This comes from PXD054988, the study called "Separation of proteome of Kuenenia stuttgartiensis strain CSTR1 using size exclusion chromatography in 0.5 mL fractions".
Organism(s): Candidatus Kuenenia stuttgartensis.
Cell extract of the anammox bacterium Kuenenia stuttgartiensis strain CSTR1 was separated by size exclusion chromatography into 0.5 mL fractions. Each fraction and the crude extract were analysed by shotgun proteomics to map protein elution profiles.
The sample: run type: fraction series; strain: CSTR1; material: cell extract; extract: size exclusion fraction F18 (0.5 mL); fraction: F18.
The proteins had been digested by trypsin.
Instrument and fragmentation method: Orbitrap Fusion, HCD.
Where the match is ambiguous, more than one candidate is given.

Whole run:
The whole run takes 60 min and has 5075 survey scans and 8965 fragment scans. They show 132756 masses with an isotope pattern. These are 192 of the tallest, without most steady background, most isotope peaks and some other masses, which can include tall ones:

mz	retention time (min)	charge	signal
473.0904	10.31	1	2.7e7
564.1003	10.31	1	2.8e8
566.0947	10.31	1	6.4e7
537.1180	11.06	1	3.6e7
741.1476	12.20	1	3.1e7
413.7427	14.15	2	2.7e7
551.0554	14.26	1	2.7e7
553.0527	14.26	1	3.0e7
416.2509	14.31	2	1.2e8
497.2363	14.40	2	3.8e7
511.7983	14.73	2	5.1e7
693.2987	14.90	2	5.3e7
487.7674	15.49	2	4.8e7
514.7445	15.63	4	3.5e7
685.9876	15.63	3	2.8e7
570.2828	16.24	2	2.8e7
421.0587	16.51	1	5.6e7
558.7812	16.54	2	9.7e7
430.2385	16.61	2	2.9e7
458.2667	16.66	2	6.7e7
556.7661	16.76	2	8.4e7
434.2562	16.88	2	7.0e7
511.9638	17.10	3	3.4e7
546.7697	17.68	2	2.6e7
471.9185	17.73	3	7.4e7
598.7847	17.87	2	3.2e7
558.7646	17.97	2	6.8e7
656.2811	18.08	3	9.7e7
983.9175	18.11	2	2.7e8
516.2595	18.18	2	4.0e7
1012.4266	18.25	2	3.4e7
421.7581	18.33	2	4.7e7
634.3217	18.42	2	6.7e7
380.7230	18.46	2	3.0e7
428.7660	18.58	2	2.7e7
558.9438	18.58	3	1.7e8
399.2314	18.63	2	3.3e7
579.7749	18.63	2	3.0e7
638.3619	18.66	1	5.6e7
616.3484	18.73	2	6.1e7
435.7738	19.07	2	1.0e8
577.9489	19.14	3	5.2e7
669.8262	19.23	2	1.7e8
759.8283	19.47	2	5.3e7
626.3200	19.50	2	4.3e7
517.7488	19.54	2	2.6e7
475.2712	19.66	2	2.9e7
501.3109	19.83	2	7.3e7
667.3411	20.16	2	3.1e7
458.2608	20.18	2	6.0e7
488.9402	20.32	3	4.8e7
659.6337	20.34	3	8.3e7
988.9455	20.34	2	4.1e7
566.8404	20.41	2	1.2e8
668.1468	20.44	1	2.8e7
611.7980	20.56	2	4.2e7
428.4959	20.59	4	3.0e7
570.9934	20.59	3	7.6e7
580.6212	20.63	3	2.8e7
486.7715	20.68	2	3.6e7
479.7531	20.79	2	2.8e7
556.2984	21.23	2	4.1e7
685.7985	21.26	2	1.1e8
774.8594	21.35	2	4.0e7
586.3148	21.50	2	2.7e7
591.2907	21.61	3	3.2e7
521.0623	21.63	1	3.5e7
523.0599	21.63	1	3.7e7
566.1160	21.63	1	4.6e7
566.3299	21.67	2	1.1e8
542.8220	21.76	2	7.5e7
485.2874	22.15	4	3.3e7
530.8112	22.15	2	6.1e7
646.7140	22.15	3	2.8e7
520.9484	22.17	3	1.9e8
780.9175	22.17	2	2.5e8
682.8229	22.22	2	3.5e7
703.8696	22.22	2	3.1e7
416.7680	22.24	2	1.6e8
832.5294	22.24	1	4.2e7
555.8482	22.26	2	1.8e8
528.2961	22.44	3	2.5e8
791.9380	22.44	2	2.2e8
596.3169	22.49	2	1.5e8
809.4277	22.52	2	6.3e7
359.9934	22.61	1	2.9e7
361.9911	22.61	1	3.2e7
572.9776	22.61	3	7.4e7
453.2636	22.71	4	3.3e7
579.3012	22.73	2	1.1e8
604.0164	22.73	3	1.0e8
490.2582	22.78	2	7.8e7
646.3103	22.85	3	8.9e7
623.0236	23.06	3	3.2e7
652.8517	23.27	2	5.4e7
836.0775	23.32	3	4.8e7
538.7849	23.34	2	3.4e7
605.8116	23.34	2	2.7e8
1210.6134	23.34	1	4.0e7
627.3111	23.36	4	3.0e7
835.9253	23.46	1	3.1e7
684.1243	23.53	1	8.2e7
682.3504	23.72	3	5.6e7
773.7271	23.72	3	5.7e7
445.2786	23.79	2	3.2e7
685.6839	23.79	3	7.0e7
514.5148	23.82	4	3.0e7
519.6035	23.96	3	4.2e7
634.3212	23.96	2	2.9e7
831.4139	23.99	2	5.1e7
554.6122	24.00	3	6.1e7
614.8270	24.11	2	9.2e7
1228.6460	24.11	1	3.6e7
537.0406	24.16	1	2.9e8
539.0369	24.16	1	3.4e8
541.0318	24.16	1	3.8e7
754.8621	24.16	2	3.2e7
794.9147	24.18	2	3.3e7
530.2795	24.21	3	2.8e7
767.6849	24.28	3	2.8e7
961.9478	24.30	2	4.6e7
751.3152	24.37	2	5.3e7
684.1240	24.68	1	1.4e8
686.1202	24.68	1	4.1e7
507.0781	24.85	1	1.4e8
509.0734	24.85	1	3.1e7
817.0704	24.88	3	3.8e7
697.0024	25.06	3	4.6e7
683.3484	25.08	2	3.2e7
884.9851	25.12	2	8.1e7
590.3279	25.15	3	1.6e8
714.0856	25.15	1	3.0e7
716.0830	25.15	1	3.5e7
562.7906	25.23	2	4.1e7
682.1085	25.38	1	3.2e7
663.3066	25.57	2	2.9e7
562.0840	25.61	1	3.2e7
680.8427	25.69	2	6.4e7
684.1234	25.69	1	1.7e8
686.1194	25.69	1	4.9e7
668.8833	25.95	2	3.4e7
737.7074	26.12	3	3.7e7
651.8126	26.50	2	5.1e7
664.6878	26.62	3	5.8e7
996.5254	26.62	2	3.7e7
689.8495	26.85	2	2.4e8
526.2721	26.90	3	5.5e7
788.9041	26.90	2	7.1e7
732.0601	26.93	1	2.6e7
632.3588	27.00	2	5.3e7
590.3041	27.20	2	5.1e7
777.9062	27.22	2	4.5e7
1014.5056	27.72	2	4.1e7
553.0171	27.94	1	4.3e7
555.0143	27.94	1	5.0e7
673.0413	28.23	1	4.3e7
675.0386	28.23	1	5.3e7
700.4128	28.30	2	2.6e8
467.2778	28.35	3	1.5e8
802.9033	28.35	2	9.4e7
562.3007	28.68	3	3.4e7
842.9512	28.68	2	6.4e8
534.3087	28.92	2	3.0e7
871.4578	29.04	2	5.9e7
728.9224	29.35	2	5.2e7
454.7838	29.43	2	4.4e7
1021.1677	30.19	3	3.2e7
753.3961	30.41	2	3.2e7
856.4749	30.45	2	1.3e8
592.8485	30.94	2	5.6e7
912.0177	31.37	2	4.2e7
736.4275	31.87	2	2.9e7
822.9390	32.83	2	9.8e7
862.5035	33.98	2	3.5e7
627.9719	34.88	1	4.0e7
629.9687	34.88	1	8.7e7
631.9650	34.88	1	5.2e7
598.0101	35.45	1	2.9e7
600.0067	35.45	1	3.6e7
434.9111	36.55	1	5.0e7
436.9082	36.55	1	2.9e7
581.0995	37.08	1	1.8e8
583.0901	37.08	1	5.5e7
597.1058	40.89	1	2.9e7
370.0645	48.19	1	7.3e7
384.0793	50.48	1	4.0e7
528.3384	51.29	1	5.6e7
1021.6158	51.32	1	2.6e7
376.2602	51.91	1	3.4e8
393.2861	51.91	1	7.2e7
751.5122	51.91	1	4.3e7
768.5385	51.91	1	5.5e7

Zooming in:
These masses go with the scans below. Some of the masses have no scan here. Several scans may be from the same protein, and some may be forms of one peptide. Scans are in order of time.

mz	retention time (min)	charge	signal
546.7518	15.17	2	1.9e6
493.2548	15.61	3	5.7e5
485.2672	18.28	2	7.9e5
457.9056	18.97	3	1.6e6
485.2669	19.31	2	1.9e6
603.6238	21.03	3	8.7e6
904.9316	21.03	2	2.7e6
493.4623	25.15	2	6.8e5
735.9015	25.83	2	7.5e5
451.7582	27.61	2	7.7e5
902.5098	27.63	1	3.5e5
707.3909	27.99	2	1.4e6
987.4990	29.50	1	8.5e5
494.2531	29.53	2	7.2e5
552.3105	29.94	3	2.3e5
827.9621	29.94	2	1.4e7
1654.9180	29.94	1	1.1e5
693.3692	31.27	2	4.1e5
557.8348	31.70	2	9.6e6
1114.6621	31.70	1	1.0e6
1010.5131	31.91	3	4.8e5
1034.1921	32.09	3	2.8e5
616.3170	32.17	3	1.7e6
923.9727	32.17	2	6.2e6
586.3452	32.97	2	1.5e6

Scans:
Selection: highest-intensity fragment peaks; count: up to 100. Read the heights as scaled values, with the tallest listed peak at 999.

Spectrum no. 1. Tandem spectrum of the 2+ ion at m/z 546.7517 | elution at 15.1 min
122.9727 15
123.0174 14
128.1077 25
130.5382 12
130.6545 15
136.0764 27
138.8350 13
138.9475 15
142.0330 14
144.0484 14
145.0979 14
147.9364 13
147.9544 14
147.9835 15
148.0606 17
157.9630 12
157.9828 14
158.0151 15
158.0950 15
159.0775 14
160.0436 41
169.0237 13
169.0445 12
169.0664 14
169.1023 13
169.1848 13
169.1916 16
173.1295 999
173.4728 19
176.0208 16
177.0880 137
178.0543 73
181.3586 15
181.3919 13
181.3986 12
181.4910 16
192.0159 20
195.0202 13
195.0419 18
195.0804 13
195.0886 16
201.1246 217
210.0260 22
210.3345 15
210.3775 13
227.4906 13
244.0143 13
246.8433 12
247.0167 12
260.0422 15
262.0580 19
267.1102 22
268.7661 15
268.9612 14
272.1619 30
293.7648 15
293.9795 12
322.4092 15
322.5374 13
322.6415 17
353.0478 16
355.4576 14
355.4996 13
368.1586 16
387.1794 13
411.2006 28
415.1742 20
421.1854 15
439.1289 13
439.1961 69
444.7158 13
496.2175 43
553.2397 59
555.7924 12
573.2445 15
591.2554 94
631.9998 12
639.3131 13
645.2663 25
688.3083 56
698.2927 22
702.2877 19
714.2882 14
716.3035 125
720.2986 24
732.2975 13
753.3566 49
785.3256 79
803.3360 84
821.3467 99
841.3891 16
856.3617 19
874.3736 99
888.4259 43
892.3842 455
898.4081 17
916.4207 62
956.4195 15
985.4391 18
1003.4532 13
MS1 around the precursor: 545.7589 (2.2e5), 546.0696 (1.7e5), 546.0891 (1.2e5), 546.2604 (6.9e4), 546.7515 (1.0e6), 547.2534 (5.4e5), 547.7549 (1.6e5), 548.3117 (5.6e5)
Suggested sequence: SIATEHGGYSA
Probability correct: 0.99
Next best: none found
Source protein: ATP synthase subunit beta (atpD, Q1Q3H0, Kuenenia stuttgartiensis)
Annotated peaks:
136.08: imm Y
159.08: y2-H2O
173.13: a2
177.09: y2
195.09: int. HG
201.12: b2
267.11: int. EH
272.16: b3
368.16: int. TEH
415.17: int. HGGY
439.20: int. ATEH
573.24: y6-H2O
591.26: y6
639.31: b6
702.29: y7-H2O
720.30: y7
753.36: b8
803.34: y8-H2O
821.35: y8
874.37: y9-H2O
888.43: a9
892.38: y9
898.41: b9-H2O
916.42: b9
985.44: b10-H2O
1003.45: b10

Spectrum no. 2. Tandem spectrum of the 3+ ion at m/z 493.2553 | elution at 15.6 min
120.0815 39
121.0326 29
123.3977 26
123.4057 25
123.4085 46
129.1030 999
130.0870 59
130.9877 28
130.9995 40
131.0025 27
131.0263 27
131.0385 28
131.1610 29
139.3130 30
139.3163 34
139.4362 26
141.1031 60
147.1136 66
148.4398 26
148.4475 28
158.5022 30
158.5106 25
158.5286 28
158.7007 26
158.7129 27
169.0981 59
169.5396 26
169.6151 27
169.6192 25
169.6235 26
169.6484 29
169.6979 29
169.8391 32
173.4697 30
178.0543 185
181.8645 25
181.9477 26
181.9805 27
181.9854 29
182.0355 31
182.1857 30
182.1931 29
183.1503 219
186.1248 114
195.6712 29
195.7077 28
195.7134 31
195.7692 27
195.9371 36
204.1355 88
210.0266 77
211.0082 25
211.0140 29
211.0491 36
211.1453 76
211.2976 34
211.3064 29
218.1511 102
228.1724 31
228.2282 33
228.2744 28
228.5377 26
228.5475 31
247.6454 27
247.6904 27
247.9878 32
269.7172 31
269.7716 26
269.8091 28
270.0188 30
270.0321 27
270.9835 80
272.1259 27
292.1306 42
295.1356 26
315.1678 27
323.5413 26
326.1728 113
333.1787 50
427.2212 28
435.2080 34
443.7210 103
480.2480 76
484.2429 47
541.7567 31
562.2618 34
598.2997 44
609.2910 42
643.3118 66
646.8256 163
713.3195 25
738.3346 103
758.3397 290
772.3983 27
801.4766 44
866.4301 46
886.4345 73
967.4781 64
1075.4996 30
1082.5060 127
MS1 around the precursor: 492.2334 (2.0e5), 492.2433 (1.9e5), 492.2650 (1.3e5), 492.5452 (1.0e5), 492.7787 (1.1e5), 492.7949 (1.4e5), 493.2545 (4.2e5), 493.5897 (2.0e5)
Suggested sequence: GKPIDTKEDFEAK
Probability correct: 0.99
Next best: none found
Source protein: ATP synthase subunit beta (atpD, Q1Q3H0, Kuenenia stuttgartiensis)
Annotated peaks:
120.08: imm F
129.10: y1-H2O
130.09: y1-NH3
147.11: y1
169.10: b2-NH3
186.12: b2
218.15: y2
484.24: y8 2+
541.76: y9 2+
598.30: y10 2+
609.29: y5
646.83: y11 2+
738.33: y6
866.43: y7
967.48: y8
1082.51: y9

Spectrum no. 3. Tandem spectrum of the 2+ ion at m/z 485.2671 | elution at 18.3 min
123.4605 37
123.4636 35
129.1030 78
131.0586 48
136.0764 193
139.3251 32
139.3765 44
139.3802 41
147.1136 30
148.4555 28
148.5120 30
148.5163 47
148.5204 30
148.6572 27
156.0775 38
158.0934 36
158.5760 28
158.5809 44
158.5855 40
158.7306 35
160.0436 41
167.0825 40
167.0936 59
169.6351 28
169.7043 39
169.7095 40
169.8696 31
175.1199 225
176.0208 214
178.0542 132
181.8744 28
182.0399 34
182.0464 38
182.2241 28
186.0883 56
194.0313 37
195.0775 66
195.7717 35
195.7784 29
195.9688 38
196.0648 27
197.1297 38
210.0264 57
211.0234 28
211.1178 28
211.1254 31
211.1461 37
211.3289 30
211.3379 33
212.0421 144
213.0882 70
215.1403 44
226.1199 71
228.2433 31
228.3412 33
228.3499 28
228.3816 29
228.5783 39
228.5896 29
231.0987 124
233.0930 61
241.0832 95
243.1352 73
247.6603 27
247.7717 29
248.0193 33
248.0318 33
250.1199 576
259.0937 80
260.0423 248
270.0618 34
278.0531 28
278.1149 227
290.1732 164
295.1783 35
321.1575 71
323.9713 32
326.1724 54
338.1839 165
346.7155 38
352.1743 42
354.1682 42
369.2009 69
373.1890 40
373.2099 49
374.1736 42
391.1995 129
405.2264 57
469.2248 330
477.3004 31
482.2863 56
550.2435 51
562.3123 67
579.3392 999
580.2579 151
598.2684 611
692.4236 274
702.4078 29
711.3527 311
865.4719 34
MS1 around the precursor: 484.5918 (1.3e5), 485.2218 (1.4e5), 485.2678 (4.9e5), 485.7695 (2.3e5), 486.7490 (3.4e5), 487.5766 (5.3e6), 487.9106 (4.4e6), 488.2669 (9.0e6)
Suggested sequence: NYLPIH(cam)R
Probability correct: 0.90
Next best: none found
Source protein: ATP synthase subunit beta (atpD, Q1Q3H0, Kuenenia stuttgartiensis)
Annotated peaks:
136.08: imm Y
158.09: y1-NH3
175.12: y1
250.12: a2
278.11: b2
290.17: y4 2+
346.72: y5 2+
352.17: y2-NH3
369.20: y2
373.19: b3-H2O
374.17: b3-NH3
391.20: b3
405.23: int. PIH(cam)
482.29: y3
562.31: y4-NH3
579.34: y4
692.42: y5

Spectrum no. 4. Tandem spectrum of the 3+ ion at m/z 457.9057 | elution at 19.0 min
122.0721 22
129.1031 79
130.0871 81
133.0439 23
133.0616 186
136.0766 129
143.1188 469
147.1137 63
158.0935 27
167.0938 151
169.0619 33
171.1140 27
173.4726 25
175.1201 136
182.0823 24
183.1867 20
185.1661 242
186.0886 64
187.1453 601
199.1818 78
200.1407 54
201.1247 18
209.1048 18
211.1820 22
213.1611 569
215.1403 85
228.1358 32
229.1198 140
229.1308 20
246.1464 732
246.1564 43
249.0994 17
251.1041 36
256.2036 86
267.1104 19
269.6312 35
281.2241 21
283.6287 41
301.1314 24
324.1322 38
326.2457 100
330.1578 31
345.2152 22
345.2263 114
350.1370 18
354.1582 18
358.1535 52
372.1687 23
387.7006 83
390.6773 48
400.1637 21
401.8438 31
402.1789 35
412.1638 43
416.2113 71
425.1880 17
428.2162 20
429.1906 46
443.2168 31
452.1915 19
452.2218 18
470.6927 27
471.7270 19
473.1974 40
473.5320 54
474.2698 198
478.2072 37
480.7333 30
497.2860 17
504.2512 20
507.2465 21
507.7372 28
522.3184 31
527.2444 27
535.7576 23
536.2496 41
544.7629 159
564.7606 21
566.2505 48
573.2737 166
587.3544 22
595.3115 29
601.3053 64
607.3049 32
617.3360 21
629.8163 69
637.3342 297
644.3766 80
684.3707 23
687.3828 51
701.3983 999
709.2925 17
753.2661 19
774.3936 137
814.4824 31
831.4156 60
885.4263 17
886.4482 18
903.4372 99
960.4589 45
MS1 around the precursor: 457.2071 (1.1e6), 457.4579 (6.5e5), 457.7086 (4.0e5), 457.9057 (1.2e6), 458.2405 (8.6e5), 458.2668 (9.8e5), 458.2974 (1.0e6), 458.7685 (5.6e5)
Suggested sequence: (cam)-ILGQEHYEVAR
Probability correct: 0.65
Next best: ILGQEH(cam)YEVAR (prob. 0.10); something else (prob. 0.25)
The peaks do not settle the modification site.
Source protein: ATP synthase subunit beta (atpD, Q1Q3H0, Kuenenia stuttgartiensis), if the peptide is right
Annotated peaks for the leading candidate:
136.08: imm Y
143.12: a1
158.09: y1-NH3
171.11: b1
175.12: y1
229.13: y2-NH3
246.16: y2
256.20: a2
345.23: y3
387.70: y6 2+
428.22: int. LGQE
443.22: y7-H2O 2+
452.19: int. GQEH
452.22: y7 2+
474.27: y4
507.25: y8-H2O 2+
507.74: y8-NH3 2+
535.76: y9-H2O 2+
536.25: y9-NH3 2+
544.76: y9 2+
601.31: y10 2+
637.33: y5
774.39: y6
885.43: y7-H2O
903.44: y7

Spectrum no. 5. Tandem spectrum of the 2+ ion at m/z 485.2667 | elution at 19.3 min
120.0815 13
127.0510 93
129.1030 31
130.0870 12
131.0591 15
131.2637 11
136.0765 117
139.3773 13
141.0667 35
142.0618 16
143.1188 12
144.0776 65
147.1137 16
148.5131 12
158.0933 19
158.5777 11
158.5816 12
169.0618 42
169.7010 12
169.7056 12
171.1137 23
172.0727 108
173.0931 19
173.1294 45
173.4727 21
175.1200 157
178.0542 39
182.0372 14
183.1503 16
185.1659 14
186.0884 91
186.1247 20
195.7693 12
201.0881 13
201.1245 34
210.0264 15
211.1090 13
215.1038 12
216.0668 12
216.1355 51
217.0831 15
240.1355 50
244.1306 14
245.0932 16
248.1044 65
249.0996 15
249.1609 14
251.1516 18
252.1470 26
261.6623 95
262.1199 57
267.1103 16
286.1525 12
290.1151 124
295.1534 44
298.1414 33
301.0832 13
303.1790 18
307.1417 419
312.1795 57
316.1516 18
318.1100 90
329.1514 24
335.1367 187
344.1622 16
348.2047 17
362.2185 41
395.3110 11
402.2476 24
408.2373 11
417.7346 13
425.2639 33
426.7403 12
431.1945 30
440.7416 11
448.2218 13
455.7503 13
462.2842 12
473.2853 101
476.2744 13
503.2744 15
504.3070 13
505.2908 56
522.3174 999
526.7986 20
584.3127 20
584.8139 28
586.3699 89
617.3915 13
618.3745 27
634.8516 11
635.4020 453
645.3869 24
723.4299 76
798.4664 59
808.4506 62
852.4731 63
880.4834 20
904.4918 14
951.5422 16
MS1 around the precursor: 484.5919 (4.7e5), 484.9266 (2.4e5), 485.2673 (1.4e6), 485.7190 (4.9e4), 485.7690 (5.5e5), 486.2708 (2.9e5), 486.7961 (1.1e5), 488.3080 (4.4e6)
Suggested sequence: (cam)-NYLPIHR
Probability correct: 0.80
Next best: something else (prob. 0.20)
Source protein: ATP synthase subunit beta (atpD, Q1Q3H0, Kuenenia stuttgartiensis), if the peptide is right
Annotated peaks:
136.08: imm Y
144.08: a1
158.09: y1-NH3
172.07: b1
175.12: y1
251.15: int. IH
261.66: y4 2+
295.15: y2-NH3
307.14: a2
312.18: y2
318.11: b2-NH3
335.14: b2
348.20: int. PIH
408.24: y3-NH3
425.26: y3
431.19: b3-NH3
448.22: b3
504.31: y4-H2O
505.29: y4-NH3
522.32: y4
618.37: y5-NH3
635.40: y5
798.47: y6

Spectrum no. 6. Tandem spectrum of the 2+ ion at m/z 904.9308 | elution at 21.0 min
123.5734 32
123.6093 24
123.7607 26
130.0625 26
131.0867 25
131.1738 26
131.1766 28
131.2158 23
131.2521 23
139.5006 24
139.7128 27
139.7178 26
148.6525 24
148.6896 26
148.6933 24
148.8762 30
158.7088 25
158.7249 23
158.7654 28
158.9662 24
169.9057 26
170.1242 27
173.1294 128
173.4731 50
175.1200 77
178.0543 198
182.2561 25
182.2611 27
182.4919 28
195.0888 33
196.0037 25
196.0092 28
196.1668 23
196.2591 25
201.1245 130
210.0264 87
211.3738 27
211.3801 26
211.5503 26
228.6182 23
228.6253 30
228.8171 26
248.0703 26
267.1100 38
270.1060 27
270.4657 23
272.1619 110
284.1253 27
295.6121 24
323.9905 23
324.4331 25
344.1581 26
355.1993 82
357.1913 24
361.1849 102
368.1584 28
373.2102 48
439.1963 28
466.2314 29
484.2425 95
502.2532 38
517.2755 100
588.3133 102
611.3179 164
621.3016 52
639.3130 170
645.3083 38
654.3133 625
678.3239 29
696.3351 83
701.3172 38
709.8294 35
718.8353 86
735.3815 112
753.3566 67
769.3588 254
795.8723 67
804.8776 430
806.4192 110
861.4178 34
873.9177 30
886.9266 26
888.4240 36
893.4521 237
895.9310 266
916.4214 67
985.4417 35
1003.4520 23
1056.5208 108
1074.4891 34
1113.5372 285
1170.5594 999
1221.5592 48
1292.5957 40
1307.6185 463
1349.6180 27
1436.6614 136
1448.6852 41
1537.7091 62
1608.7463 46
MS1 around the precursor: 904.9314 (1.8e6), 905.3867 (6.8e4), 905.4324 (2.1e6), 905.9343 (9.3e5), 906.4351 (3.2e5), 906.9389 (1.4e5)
Against scan 1, the neutral mass is about 716.36 Da heavier. Recurring here: scan 1's b2, b3, b6, b8, b9 and b10. Moved by the same mass: that scan's y2 to 893.45 (y9 here), y6 to 1307.62 (y13 here), y7 to 1436.66 (y14 here), y8 to 1537.71 (y15 here), y9 to 1608.75 (y16 here).
Suggested sequence: SIATEHGGYSAFAGVGER
Probability correct: 0.99
Next best: none found
Source protein: ATP synthase subunit beta (atpD, Q1Q3H0, Kuenenia stuttgartiensis)
Annotated peaks:
173.13: a2
175.12: y1
195.09: int. HG
201.12: b2
267.11: int. EH
272.16: b3
344.16: y3-NH3
355.20: b4-H2O
361.18: y3
368.16: int. TEH
373.21: b4
439.20: int. ATEH
484.24: b5-H2O
502.25: b5
517.28: y5
588.31: y6
611.32: a6
621.30: b6-H2O
639.31: b6
645.31: y13-H2O 2+
654.31: y13 2+
678.32: b7-H2O
696.34: b7
709.83: y14-H2O 2+
718.84: y14 2+
735.38: y7
753.36: b8
769.36: y15 2+
795.87: y16-H2O 2+
804.88: y16 2+
806.42: y8
861.42: y17 2+
888.42: a9
893.45: y9
895.93: precursor-H2O 2+
916.42: b9
985.44: b10-H2O
1003.45: b10
1056.52: y10
1074.49: b11
1113.54: y11
1170.56: y12
1221.56: b12
1292.60: b13
1307.62: y13
1349.62: b14
1436.66: y14
1448.69: b15
1537.71: y15
1608.75: y16

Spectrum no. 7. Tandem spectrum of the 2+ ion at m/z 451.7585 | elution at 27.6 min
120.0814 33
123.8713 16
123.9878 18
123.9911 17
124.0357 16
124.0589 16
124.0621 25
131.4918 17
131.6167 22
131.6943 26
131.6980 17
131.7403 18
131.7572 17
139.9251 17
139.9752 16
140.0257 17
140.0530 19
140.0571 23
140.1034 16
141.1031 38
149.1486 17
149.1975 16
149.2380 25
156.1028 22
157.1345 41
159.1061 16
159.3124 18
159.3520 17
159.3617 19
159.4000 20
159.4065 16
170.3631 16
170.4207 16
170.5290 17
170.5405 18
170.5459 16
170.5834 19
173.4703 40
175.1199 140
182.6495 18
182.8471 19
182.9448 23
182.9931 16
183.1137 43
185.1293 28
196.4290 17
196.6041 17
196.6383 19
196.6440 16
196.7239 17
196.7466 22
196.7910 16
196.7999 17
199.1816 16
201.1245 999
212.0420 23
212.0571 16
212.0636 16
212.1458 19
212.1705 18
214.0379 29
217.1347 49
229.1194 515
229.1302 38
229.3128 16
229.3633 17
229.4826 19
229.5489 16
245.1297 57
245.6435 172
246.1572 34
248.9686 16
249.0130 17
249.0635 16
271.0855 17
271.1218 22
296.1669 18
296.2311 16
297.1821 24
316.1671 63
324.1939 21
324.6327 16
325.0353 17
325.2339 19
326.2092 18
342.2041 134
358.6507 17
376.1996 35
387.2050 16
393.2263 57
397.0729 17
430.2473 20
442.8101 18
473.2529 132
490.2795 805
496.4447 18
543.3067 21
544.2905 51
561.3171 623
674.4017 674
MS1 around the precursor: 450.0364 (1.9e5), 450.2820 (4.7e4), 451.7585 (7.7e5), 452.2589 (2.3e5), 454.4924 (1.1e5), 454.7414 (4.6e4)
Suggested sequence: DLLAPFAR
Probability correct: 0.99
Next best: none found
Source protein: ATP synthase subunit beta (atpD, Q1Q3H0, Kuenenia stuttgartiensis)
Annotated peaks:
120.08: imm F
157.13: int. LA-CO
175.12: y1
185.13: int. LA
201.12: a2
217.13: int. PF-CO
229.12: b2
229.13: y2-NH3
245.13: int. PF
245.64: y4 2+
246.16: y2
316.17: int. APF
324.19: b3-H2O
342.20: b3
376.20: y3-NH3
387.21: int. APFA
393.23: y3
473.25: y4-NH3
490.28: y4
544.29: y5-NH3
561.32: y5
674.40: y6

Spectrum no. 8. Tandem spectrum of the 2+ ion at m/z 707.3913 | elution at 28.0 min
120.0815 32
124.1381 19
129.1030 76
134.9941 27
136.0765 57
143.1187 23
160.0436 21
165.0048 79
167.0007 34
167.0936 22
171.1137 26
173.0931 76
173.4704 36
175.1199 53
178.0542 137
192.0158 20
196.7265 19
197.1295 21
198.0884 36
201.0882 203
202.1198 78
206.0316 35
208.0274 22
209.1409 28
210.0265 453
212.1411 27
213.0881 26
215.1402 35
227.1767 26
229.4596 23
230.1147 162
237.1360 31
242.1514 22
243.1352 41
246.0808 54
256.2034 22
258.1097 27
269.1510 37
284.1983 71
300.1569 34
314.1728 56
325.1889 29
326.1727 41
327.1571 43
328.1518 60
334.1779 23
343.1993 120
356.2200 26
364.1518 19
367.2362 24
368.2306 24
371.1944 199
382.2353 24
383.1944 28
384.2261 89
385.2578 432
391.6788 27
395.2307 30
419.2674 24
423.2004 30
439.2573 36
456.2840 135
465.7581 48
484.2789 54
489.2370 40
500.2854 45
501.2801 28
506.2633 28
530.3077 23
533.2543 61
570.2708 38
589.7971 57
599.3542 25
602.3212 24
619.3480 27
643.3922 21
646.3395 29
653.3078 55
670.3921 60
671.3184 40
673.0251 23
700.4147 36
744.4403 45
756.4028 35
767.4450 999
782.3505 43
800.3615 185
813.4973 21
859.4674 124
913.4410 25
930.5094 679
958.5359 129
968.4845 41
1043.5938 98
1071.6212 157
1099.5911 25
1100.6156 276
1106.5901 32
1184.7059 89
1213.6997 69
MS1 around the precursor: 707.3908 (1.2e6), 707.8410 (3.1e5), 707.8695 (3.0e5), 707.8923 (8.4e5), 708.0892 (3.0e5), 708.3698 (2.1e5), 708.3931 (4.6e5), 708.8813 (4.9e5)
Suggested sequence: AELGIYPAVDPLR
Probability correct: 0.99
Next best: none found
Source protein: ATP synthase subunit beta (atpD, Q1Q3H0, Kuenenia stuttgartiensis)
Annotated peaks:
136.08: imm Y
143.12: int. LG-CO
171.11: int. LG
173.09: a2
175.12: y1
201.09: b2
213.09: int. DP
215.14: int. EL-CO
243.14: int. EL
284.20: int. LGI
300.16: int. ELG
314.17: b3
326.17: int. DPL
334.18: int. GIY
343.20: a4
368.23: y3-NH3
371.19: b4
383.19: int. PAVD
384.23: y7 2+
385.26: y3
456.28: a5
465.76: y8 2+
484.28: b5
500.29: y4
599.35: y5
670.39: y6
767.45: y7
930.51: y8
1043.59: y9
1100.62: y10
1213.70: y11

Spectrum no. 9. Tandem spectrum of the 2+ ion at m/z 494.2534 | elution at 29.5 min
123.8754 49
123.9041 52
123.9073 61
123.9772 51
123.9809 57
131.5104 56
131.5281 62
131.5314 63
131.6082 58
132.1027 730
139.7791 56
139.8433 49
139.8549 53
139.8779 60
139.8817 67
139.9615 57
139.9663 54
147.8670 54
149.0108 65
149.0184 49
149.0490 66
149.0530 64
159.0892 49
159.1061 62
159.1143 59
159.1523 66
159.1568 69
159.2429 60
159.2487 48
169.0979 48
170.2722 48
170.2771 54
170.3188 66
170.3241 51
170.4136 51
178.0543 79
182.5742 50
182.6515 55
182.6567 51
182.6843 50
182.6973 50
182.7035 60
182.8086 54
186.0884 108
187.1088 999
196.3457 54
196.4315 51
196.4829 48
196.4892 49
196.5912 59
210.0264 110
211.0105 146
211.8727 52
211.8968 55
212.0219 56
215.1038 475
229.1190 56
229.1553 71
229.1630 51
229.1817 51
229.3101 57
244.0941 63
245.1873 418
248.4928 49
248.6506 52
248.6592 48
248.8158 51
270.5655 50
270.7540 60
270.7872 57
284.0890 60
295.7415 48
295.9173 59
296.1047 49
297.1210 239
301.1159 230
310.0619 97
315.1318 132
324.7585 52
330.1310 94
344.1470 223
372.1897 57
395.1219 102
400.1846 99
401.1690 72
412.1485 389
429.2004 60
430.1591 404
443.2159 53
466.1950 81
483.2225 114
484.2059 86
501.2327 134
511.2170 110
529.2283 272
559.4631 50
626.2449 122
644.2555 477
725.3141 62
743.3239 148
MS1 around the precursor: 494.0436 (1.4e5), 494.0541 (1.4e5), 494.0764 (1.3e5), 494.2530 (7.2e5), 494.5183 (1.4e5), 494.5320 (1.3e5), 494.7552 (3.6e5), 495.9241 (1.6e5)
Suggested sequence: DVEGQDVLL
Probability correct: 0.99
Next best: none found
Source protein: ATP synthase subunit beta (atpD, Q1Q3H0, Kuenenia stuttgartiensis)
Annotated peaks:
132.10: y1
187.11: a2
215.10: b2
245.19: y2
297.12: int. EGQ-H2O
301.12: int. GQD
315.13: int. EGQ
344.15: b3
400.18: int. GQDV
401.17: b4
430.16: int. EGQD
501.23: a5
511.22: b5-H2O
529.23: b5
626.24: b6-H2O
644.26: b6
725.31: b7-H2O
743.32: b7

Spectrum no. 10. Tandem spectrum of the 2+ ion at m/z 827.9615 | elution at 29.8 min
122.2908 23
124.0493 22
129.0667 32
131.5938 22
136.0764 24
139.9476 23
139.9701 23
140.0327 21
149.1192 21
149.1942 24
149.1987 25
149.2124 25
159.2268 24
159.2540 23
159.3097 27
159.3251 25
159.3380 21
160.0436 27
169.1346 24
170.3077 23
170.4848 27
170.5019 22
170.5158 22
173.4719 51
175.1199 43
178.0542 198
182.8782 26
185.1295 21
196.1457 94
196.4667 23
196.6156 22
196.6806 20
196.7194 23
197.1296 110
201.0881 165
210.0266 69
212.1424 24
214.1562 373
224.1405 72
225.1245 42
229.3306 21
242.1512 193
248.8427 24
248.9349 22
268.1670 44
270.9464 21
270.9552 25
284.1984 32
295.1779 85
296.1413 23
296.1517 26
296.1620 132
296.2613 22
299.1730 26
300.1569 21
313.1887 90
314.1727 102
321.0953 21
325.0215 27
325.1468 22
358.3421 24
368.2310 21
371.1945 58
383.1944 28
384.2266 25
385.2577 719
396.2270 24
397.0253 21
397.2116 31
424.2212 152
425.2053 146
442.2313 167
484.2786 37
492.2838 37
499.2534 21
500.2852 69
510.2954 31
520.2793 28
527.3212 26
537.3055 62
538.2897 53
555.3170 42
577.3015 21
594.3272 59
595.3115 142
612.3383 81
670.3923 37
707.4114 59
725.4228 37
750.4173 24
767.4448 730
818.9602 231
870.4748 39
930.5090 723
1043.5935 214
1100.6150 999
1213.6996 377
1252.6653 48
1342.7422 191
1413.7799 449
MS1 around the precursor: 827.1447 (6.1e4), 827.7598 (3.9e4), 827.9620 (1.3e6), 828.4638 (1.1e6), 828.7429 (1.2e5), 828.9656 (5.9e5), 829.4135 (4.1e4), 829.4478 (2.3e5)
Against scan 8, the neutral mass is about 241.14 Da heavier. Recurring here: that scan's y4, y6, y7, y7 2+, y8, y9, y10 and y11. Shifted by that mass: that scan's b2 to 442.23 (b4 here), b3 to 555.32 (b5 here), b4 to 612.34 (b6 here), b5 to 725.42 (b7 here).
Suggested sequence: QIAELGIYPAVDPLR
Probability correct: 0.99
Next best: none found
Source protein: ATP synthase subunit beta (atpD, Q1Q3H0, Kuenenia stuttgartiensis)
Annotated peaks:
136.08: imm Y
175.12: y1
185.13: int. IA
201.09: int. AE
214.16: a2
224.14: b2-H2O
225.12: b2-NH3
242.15: b2
268.17: int. PAV
284.20: int. LGI
295.18: b3-H2O
296.16: b3-NH3
300.16: int. ELG
313.19: b3
314.17: int. IAE
368.23: y3-NH3
371.19: int. AELG
383.19: int. PAVD
384.23: y7 2+
385.26: y3
424.22: b4-H2O
425.21: b4-NH3
442.23: b4
500.29: y4
527.32: a5
537.31: b5-H2O
538.29: b5-NH3
555.32: b5
594.33: b6-H2O
595.31: b6-NH3
612.34: b6
670.39: y6
707.41: b7-H2O
725.42: b7
750.42: y7-NH3
767.44: y7
818.96: precursor-H2O 2+
870.47: b8-H2O
930.51: y8
1043.59: y9
1100.62: y10
1213.70: y11
1252.67: b12-H2O
1342.74: y12
1413.78: y13

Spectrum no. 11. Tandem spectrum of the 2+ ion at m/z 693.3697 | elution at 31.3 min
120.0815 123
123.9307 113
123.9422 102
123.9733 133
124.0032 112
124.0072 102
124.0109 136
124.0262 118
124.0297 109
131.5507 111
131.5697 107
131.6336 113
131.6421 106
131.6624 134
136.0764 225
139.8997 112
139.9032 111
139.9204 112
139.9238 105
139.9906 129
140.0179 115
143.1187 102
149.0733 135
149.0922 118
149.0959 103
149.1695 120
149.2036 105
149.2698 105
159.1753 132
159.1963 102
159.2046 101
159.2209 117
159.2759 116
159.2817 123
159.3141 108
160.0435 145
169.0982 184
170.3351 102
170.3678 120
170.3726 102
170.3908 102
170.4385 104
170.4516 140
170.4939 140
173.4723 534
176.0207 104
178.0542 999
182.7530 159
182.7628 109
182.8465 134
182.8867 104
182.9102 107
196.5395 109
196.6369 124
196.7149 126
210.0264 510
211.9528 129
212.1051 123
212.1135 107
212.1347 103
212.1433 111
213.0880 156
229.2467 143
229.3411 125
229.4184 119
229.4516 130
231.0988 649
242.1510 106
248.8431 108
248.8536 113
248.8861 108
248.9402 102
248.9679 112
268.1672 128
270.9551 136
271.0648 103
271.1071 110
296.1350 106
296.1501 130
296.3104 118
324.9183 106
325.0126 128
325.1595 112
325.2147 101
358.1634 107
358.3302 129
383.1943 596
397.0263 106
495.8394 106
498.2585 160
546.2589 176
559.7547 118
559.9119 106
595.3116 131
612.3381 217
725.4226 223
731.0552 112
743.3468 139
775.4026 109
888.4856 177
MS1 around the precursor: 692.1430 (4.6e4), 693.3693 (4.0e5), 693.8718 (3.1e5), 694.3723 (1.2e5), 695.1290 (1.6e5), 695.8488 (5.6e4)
Compared with scan 10, this peptide measures about 269.18 Da lighter. Shared peaks include scan 10's b2, b6 and b7. Moved by the same mass: that scan's y4 to 231.10 (y2 here), y7 to 498.26 (y5 here).
Suggested sequence: QIAELGIYPAVDP
Probability correct: 0.55
Next best: something else (prob. 0.45)
Source protein: ATP synthase subunit beta (atpD, Q1Q3H0, Kuenenia stuttgartiensis), if the peptide is right
Annotated peaks:
136.08: imm Y
213.09: y2-H2O
231.10: y2
242.15: b2
383.19: y4-H2O
498.26: y5
595.31: b6-NH3
612.34: b6
725.42: b7
888.49: b8

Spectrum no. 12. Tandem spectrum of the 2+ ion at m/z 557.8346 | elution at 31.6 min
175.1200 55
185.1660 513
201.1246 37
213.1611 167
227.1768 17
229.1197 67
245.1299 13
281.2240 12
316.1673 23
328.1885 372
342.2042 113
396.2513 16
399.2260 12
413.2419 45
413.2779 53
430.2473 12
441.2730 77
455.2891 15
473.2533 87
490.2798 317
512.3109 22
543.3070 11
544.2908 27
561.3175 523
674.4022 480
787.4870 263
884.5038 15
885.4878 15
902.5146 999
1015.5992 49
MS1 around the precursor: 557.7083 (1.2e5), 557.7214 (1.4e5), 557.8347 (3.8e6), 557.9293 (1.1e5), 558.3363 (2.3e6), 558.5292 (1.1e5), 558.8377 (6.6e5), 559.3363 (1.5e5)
Relative to scan 7, the neutral mass is about 212.15 Da heavier. The peaks in common include scan 7's y1, y4, y5 and y6. Shifted by that mass: scan 7's b2 to 441.27 (b4 here).
Suggested sequence: VIDLLAPFAR
Probability correct: 0.99
Next best: none found
Source protein: ATP synthase subunit beta (atpD, Q1Q3H0, Kuenenia stuttgartiensis)
Annotated peaks:
175.12: y1
185.17: a2
201.12: int. ID-CO
213.16: b2
227.18: int. LL
229.12: int. ID
245.13: int. PF
316.17: int. APF
328.19: b3
342.20: int. IDL
413.24: int. DLLA
413.28: a4
441.27: b4
455.29: int. IDLL
473.25: y4-NH3
490.28: y4
544.29: y5-NH3
561.32: y5
674.40: y6
787.49: y7
884.50: y8-H2O
885.49: y8-NH3
902.51: y8
1015.60: y9

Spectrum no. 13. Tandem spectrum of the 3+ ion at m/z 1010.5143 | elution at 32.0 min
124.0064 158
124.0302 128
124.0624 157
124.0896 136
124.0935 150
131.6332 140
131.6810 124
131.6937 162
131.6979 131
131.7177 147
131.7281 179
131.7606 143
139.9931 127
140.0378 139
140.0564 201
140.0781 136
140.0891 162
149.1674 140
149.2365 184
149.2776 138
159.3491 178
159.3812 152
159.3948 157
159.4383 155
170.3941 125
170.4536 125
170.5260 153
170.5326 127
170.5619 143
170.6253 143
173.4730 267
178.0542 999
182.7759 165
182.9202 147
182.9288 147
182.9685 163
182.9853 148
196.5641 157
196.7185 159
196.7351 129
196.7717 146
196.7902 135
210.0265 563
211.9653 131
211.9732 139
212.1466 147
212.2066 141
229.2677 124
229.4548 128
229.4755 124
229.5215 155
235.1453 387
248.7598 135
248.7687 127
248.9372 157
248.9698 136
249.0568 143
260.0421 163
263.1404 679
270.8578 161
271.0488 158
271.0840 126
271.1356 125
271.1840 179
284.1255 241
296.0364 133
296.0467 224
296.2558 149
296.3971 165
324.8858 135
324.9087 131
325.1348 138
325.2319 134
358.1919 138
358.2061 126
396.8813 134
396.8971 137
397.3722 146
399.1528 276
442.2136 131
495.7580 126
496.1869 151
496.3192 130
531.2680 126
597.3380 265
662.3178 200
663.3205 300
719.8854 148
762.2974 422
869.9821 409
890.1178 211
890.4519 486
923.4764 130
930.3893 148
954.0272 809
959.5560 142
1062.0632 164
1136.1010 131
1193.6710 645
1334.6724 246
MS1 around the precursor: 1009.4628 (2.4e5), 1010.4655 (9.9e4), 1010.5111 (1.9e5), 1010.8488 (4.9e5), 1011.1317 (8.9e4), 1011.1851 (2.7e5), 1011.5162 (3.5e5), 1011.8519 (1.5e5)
Suggested sequence: VYVPADDFTDPAPVTTFPHLDATIALSR
Probability correct: 0.85
Next best: something else (prob. 0.15)
Source protein: ATP synthase subunit beta (atpD, Q1Q3H0, Kuenenia stuttgartiensis)
Annotated peaks:
235.15: a2
263.14: b2
358.21: y3-NH3
597.34: y11 2+
869.98: y16 2+
890.12: y25 3+
890.45: y25 3+ isotope
954.03: y18 2+
959.56: y9
1062.06: y20 2+
1193.67: y11
1334.67: y25 2+

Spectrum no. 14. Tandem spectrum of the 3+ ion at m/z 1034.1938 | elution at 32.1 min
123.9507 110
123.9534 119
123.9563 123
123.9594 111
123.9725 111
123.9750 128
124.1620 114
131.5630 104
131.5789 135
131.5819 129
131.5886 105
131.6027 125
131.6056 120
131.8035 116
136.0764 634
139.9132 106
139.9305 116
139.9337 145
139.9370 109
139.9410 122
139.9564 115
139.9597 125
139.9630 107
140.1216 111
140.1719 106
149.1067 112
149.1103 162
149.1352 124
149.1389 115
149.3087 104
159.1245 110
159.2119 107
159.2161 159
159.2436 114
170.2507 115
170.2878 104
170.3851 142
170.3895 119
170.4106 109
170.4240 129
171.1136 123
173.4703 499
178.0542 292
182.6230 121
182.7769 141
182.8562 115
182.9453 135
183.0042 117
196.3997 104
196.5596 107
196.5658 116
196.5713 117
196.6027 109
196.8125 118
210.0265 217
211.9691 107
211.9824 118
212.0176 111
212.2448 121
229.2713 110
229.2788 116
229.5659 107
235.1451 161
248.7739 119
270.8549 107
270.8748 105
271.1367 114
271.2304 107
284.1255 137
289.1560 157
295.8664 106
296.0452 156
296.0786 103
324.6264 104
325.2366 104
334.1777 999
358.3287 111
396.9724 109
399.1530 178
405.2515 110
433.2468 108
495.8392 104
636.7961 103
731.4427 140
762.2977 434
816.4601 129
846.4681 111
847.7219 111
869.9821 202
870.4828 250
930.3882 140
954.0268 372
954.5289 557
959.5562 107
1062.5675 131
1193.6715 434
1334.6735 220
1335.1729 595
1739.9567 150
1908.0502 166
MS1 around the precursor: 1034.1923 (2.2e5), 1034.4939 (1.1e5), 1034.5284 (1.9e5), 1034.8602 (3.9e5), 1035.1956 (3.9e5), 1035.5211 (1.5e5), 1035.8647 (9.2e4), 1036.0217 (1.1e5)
Compared with scan 13, the neutral mass is about 71.04 Da heavier. The peaks in common include scan 13's y9, y11, y16 2+, y18 2+ and y25 2+. Shifted by that mass: scan 13's b2 to 334.18 (b3 here).
Suggested sequence: AVYVPADDFTDPAPVTTFPHLDATIALSR
Probability correct: 0.90
Next best: none found
Source protein: ATP synthase subunit beta (atpD, Q1Q3H0, Kuenenia stuttgartiensis)
Annotated peaks:
131.58: y2 2+
136.08: imm Y
171.11: b2
284.13: int. PAD
334.18: b3
399.15: int. PADD
405.25: a4
433.25: b4
731.44: y7
846.47: y8
869.98: y16 2+
870.48: y16 2+ isotope
954.03: y18 2+
954.53: y18 2+ isotope
959.56: y9
1193.67: y11
1334.67: y25 2+
1335.17: y25 2+ isotope

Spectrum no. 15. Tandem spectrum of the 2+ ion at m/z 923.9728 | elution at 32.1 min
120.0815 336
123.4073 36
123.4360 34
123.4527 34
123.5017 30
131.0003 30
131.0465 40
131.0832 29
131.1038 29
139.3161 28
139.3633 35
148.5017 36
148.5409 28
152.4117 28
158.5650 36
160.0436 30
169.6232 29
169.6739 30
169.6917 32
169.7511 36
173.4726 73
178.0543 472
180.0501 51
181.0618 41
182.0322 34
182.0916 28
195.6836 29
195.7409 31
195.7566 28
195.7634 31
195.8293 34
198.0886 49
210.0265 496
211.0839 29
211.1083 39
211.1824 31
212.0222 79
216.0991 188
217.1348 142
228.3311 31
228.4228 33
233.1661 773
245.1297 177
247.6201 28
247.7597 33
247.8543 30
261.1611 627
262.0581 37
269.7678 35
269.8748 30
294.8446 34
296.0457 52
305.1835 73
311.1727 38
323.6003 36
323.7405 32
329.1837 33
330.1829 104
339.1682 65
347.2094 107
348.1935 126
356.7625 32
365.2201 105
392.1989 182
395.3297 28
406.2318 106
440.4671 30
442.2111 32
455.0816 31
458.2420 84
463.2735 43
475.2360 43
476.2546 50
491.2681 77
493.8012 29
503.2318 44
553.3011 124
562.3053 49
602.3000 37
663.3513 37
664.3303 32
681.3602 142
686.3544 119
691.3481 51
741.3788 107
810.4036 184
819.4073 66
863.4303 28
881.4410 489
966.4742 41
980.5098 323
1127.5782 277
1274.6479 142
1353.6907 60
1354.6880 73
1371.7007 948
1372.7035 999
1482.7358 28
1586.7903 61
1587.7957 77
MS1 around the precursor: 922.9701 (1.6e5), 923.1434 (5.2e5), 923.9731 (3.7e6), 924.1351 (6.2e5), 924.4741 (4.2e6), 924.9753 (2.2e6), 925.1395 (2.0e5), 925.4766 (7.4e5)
Suggested sequence: FLSQPFFVAEQFTGTK
Probability correct: 0.99
Next best: none found
Source protein: ATP synthase subunit beta (atpD, Q1Q3H0, Kuenenia stuttgartiensis)
Annotated peaks:
120.08: imm F
198.09: int. SQ-H2O
216.10: int. SQ
217.13: int. PF-CO
233.17: a2
245.13: int. PF
261.16: b2
305.18: y3
311.17: int. LSQ-H2O
329.18: int. LSQ
330.18: b3-H2O
348.19: b3
392.20: int. PFF
406.23: y4
458.24: b4-H2O
476.25: b4
491.27: int. PFFV
553.30: y5
562.31: int. PFFVA
663.35: y6-H2O
664.33: y6-NH3
681.36: y6
686.35: y12 2+
691.35: int. PFFVAE
741.38: y13-H2O 2+
810.40: y7
863.43: y8-H2O
881.44: y8
980.51: y9
1127.58: y10
1274.65: y11
1353.69: y12-H2O
1354.69: y12-H2O isotope
1371.70: y12
1372.70: y12 isotope
1482.74: y13-NH3
1586.79: y14
1587.80: y14 isotope

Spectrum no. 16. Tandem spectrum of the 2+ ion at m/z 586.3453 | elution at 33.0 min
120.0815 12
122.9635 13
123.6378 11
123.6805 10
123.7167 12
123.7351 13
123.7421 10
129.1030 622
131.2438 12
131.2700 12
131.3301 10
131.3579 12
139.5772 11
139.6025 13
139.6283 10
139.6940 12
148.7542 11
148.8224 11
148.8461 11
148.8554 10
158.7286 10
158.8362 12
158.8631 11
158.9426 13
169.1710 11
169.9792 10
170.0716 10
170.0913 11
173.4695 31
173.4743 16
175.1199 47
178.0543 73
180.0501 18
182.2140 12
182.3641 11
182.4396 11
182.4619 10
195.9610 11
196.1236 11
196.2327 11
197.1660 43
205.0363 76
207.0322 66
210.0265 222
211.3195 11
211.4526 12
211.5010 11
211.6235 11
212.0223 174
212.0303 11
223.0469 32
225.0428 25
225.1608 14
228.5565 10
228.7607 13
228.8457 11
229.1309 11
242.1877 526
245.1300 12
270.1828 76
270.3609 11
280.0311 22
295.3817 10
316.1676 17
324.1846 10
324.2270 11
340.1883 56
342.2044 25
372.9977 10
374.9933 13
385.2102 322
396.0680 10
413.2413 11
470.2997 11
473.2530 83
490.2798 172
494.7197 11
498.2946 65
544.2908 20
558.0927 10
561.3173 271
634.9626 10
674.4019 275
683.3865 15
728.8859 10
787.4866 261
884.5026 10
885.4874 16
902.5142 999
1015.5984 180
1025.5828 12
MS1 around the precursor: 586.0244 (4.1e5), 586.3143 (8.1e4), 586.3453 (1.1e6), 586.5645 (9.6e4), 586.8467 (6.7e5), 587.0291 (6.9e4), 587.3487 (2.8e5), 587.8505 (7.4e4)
Against scan 12, this peptide measures about 57.02 Da heavier. Recurring here: that scan's y1, y4, y5, y6, y7, y8 and y9. Shifted by that mass: that scan's b2 to 270.18, b3 to 385.21, b4 to 498.29.
Suggested sequence: (cam)-VIDLLAPFAR
Probability correct: 0.85
Next best: something else (prob. 0.15)
Source protein: ATP synthase subunit beta (atpD, Q1Q3H0, Kuenenia stuttgartiensis)
Annotated peaks:
120.08: imm F
129.10: a1
175.12: y1
229.13: y2-NH3
242.19: a2
245.13: int. PF
270.18: b2
316.17: int. APF
342.20: int. IDL
385.21: b3
413.24: int. DLLA
470.30: a4
473.25: y4-NH3
490.28: y4
498.29: b4
544.29: y5-NH3
561.32: y5
674.40: y6
787.49: y7
884.50: y8-H2O
885.49: y8-NH3
902.51: y8
1015.60: y9

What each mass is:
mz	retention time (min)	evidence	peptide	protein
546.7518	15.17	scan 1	SIATEHGGYSA	atpD
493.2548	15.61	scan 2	GKPIDTKEDFEAK	atpD
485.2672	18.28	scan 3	NYLPIH(cam)R	atpD
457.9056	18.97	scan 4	(cam)-ILGQEHYEVAR (uncertain)	atpD, if the peptide is right
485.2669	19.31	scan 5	(cam)-NYLPIHR (uncertain)	atpD, if the peptide is right
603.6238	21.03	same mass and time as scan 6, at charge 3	SIATEHGGYSAFAGVGER	atpD
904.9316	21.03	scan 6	SIATEHGGYSAFAGVGER	atpD
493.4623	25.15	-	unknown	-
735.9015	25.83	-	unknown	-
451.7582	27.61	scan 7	DLLAPFAR	atpD
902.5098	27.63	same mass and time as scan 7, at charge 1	DLLAPFAR	atpD
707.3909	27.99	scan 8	AELGIYPAVDPLR	atpD
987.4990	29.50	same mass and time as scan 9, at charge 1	DVEGQDVLL	atpD
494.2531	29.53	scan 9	DVEGQDVLL	atpD
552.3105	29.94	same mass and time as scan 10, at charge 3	QIAELGIYPAVDPLR	atpD
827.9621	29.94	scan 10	QIAELGIYPAVDPLR	atpD
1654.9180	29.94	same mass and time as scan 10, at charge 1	QIAELGIYPAVDPLR	atpD
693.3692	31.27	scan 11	QIAELGIYPAVDP (uncertain)	atpD, if the peptide is right
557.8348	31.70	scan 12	VIDLLAPFAR	atpD
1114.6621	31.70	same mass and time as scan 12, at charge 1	VIDLLAPFAR	atpD
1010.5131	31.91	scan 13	VYVPADDFTDPAPVTTFPHLDATIALSR	atpD
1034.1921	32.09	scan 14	AVYVPADDFTDPAPVTTFPHLDATIALSR	atpD
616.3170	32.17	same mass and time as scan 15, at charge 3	FLSQPFFVAEQFTGTK	atpD
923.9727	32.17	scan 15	FLSQPFFVAEQFTGTK	atpD
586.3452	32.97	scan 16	(cam)-VIDLLAPFAR	atpD

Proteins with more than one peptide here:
- Scans 1, 2, 3, 6, 7, 8, 9, 10, 12, 13, 14, 15 and 16: 12 peptides of ATP synthase subunit beta (atpD, Q1Q3H0, Kuenenia stuttgartiensis). These scans cover residues 101-120, 141-150, 174-191, 241-249, 305-348 and 409-424 of its 471 residues. Scans 4, 5 and 11 may belong here too.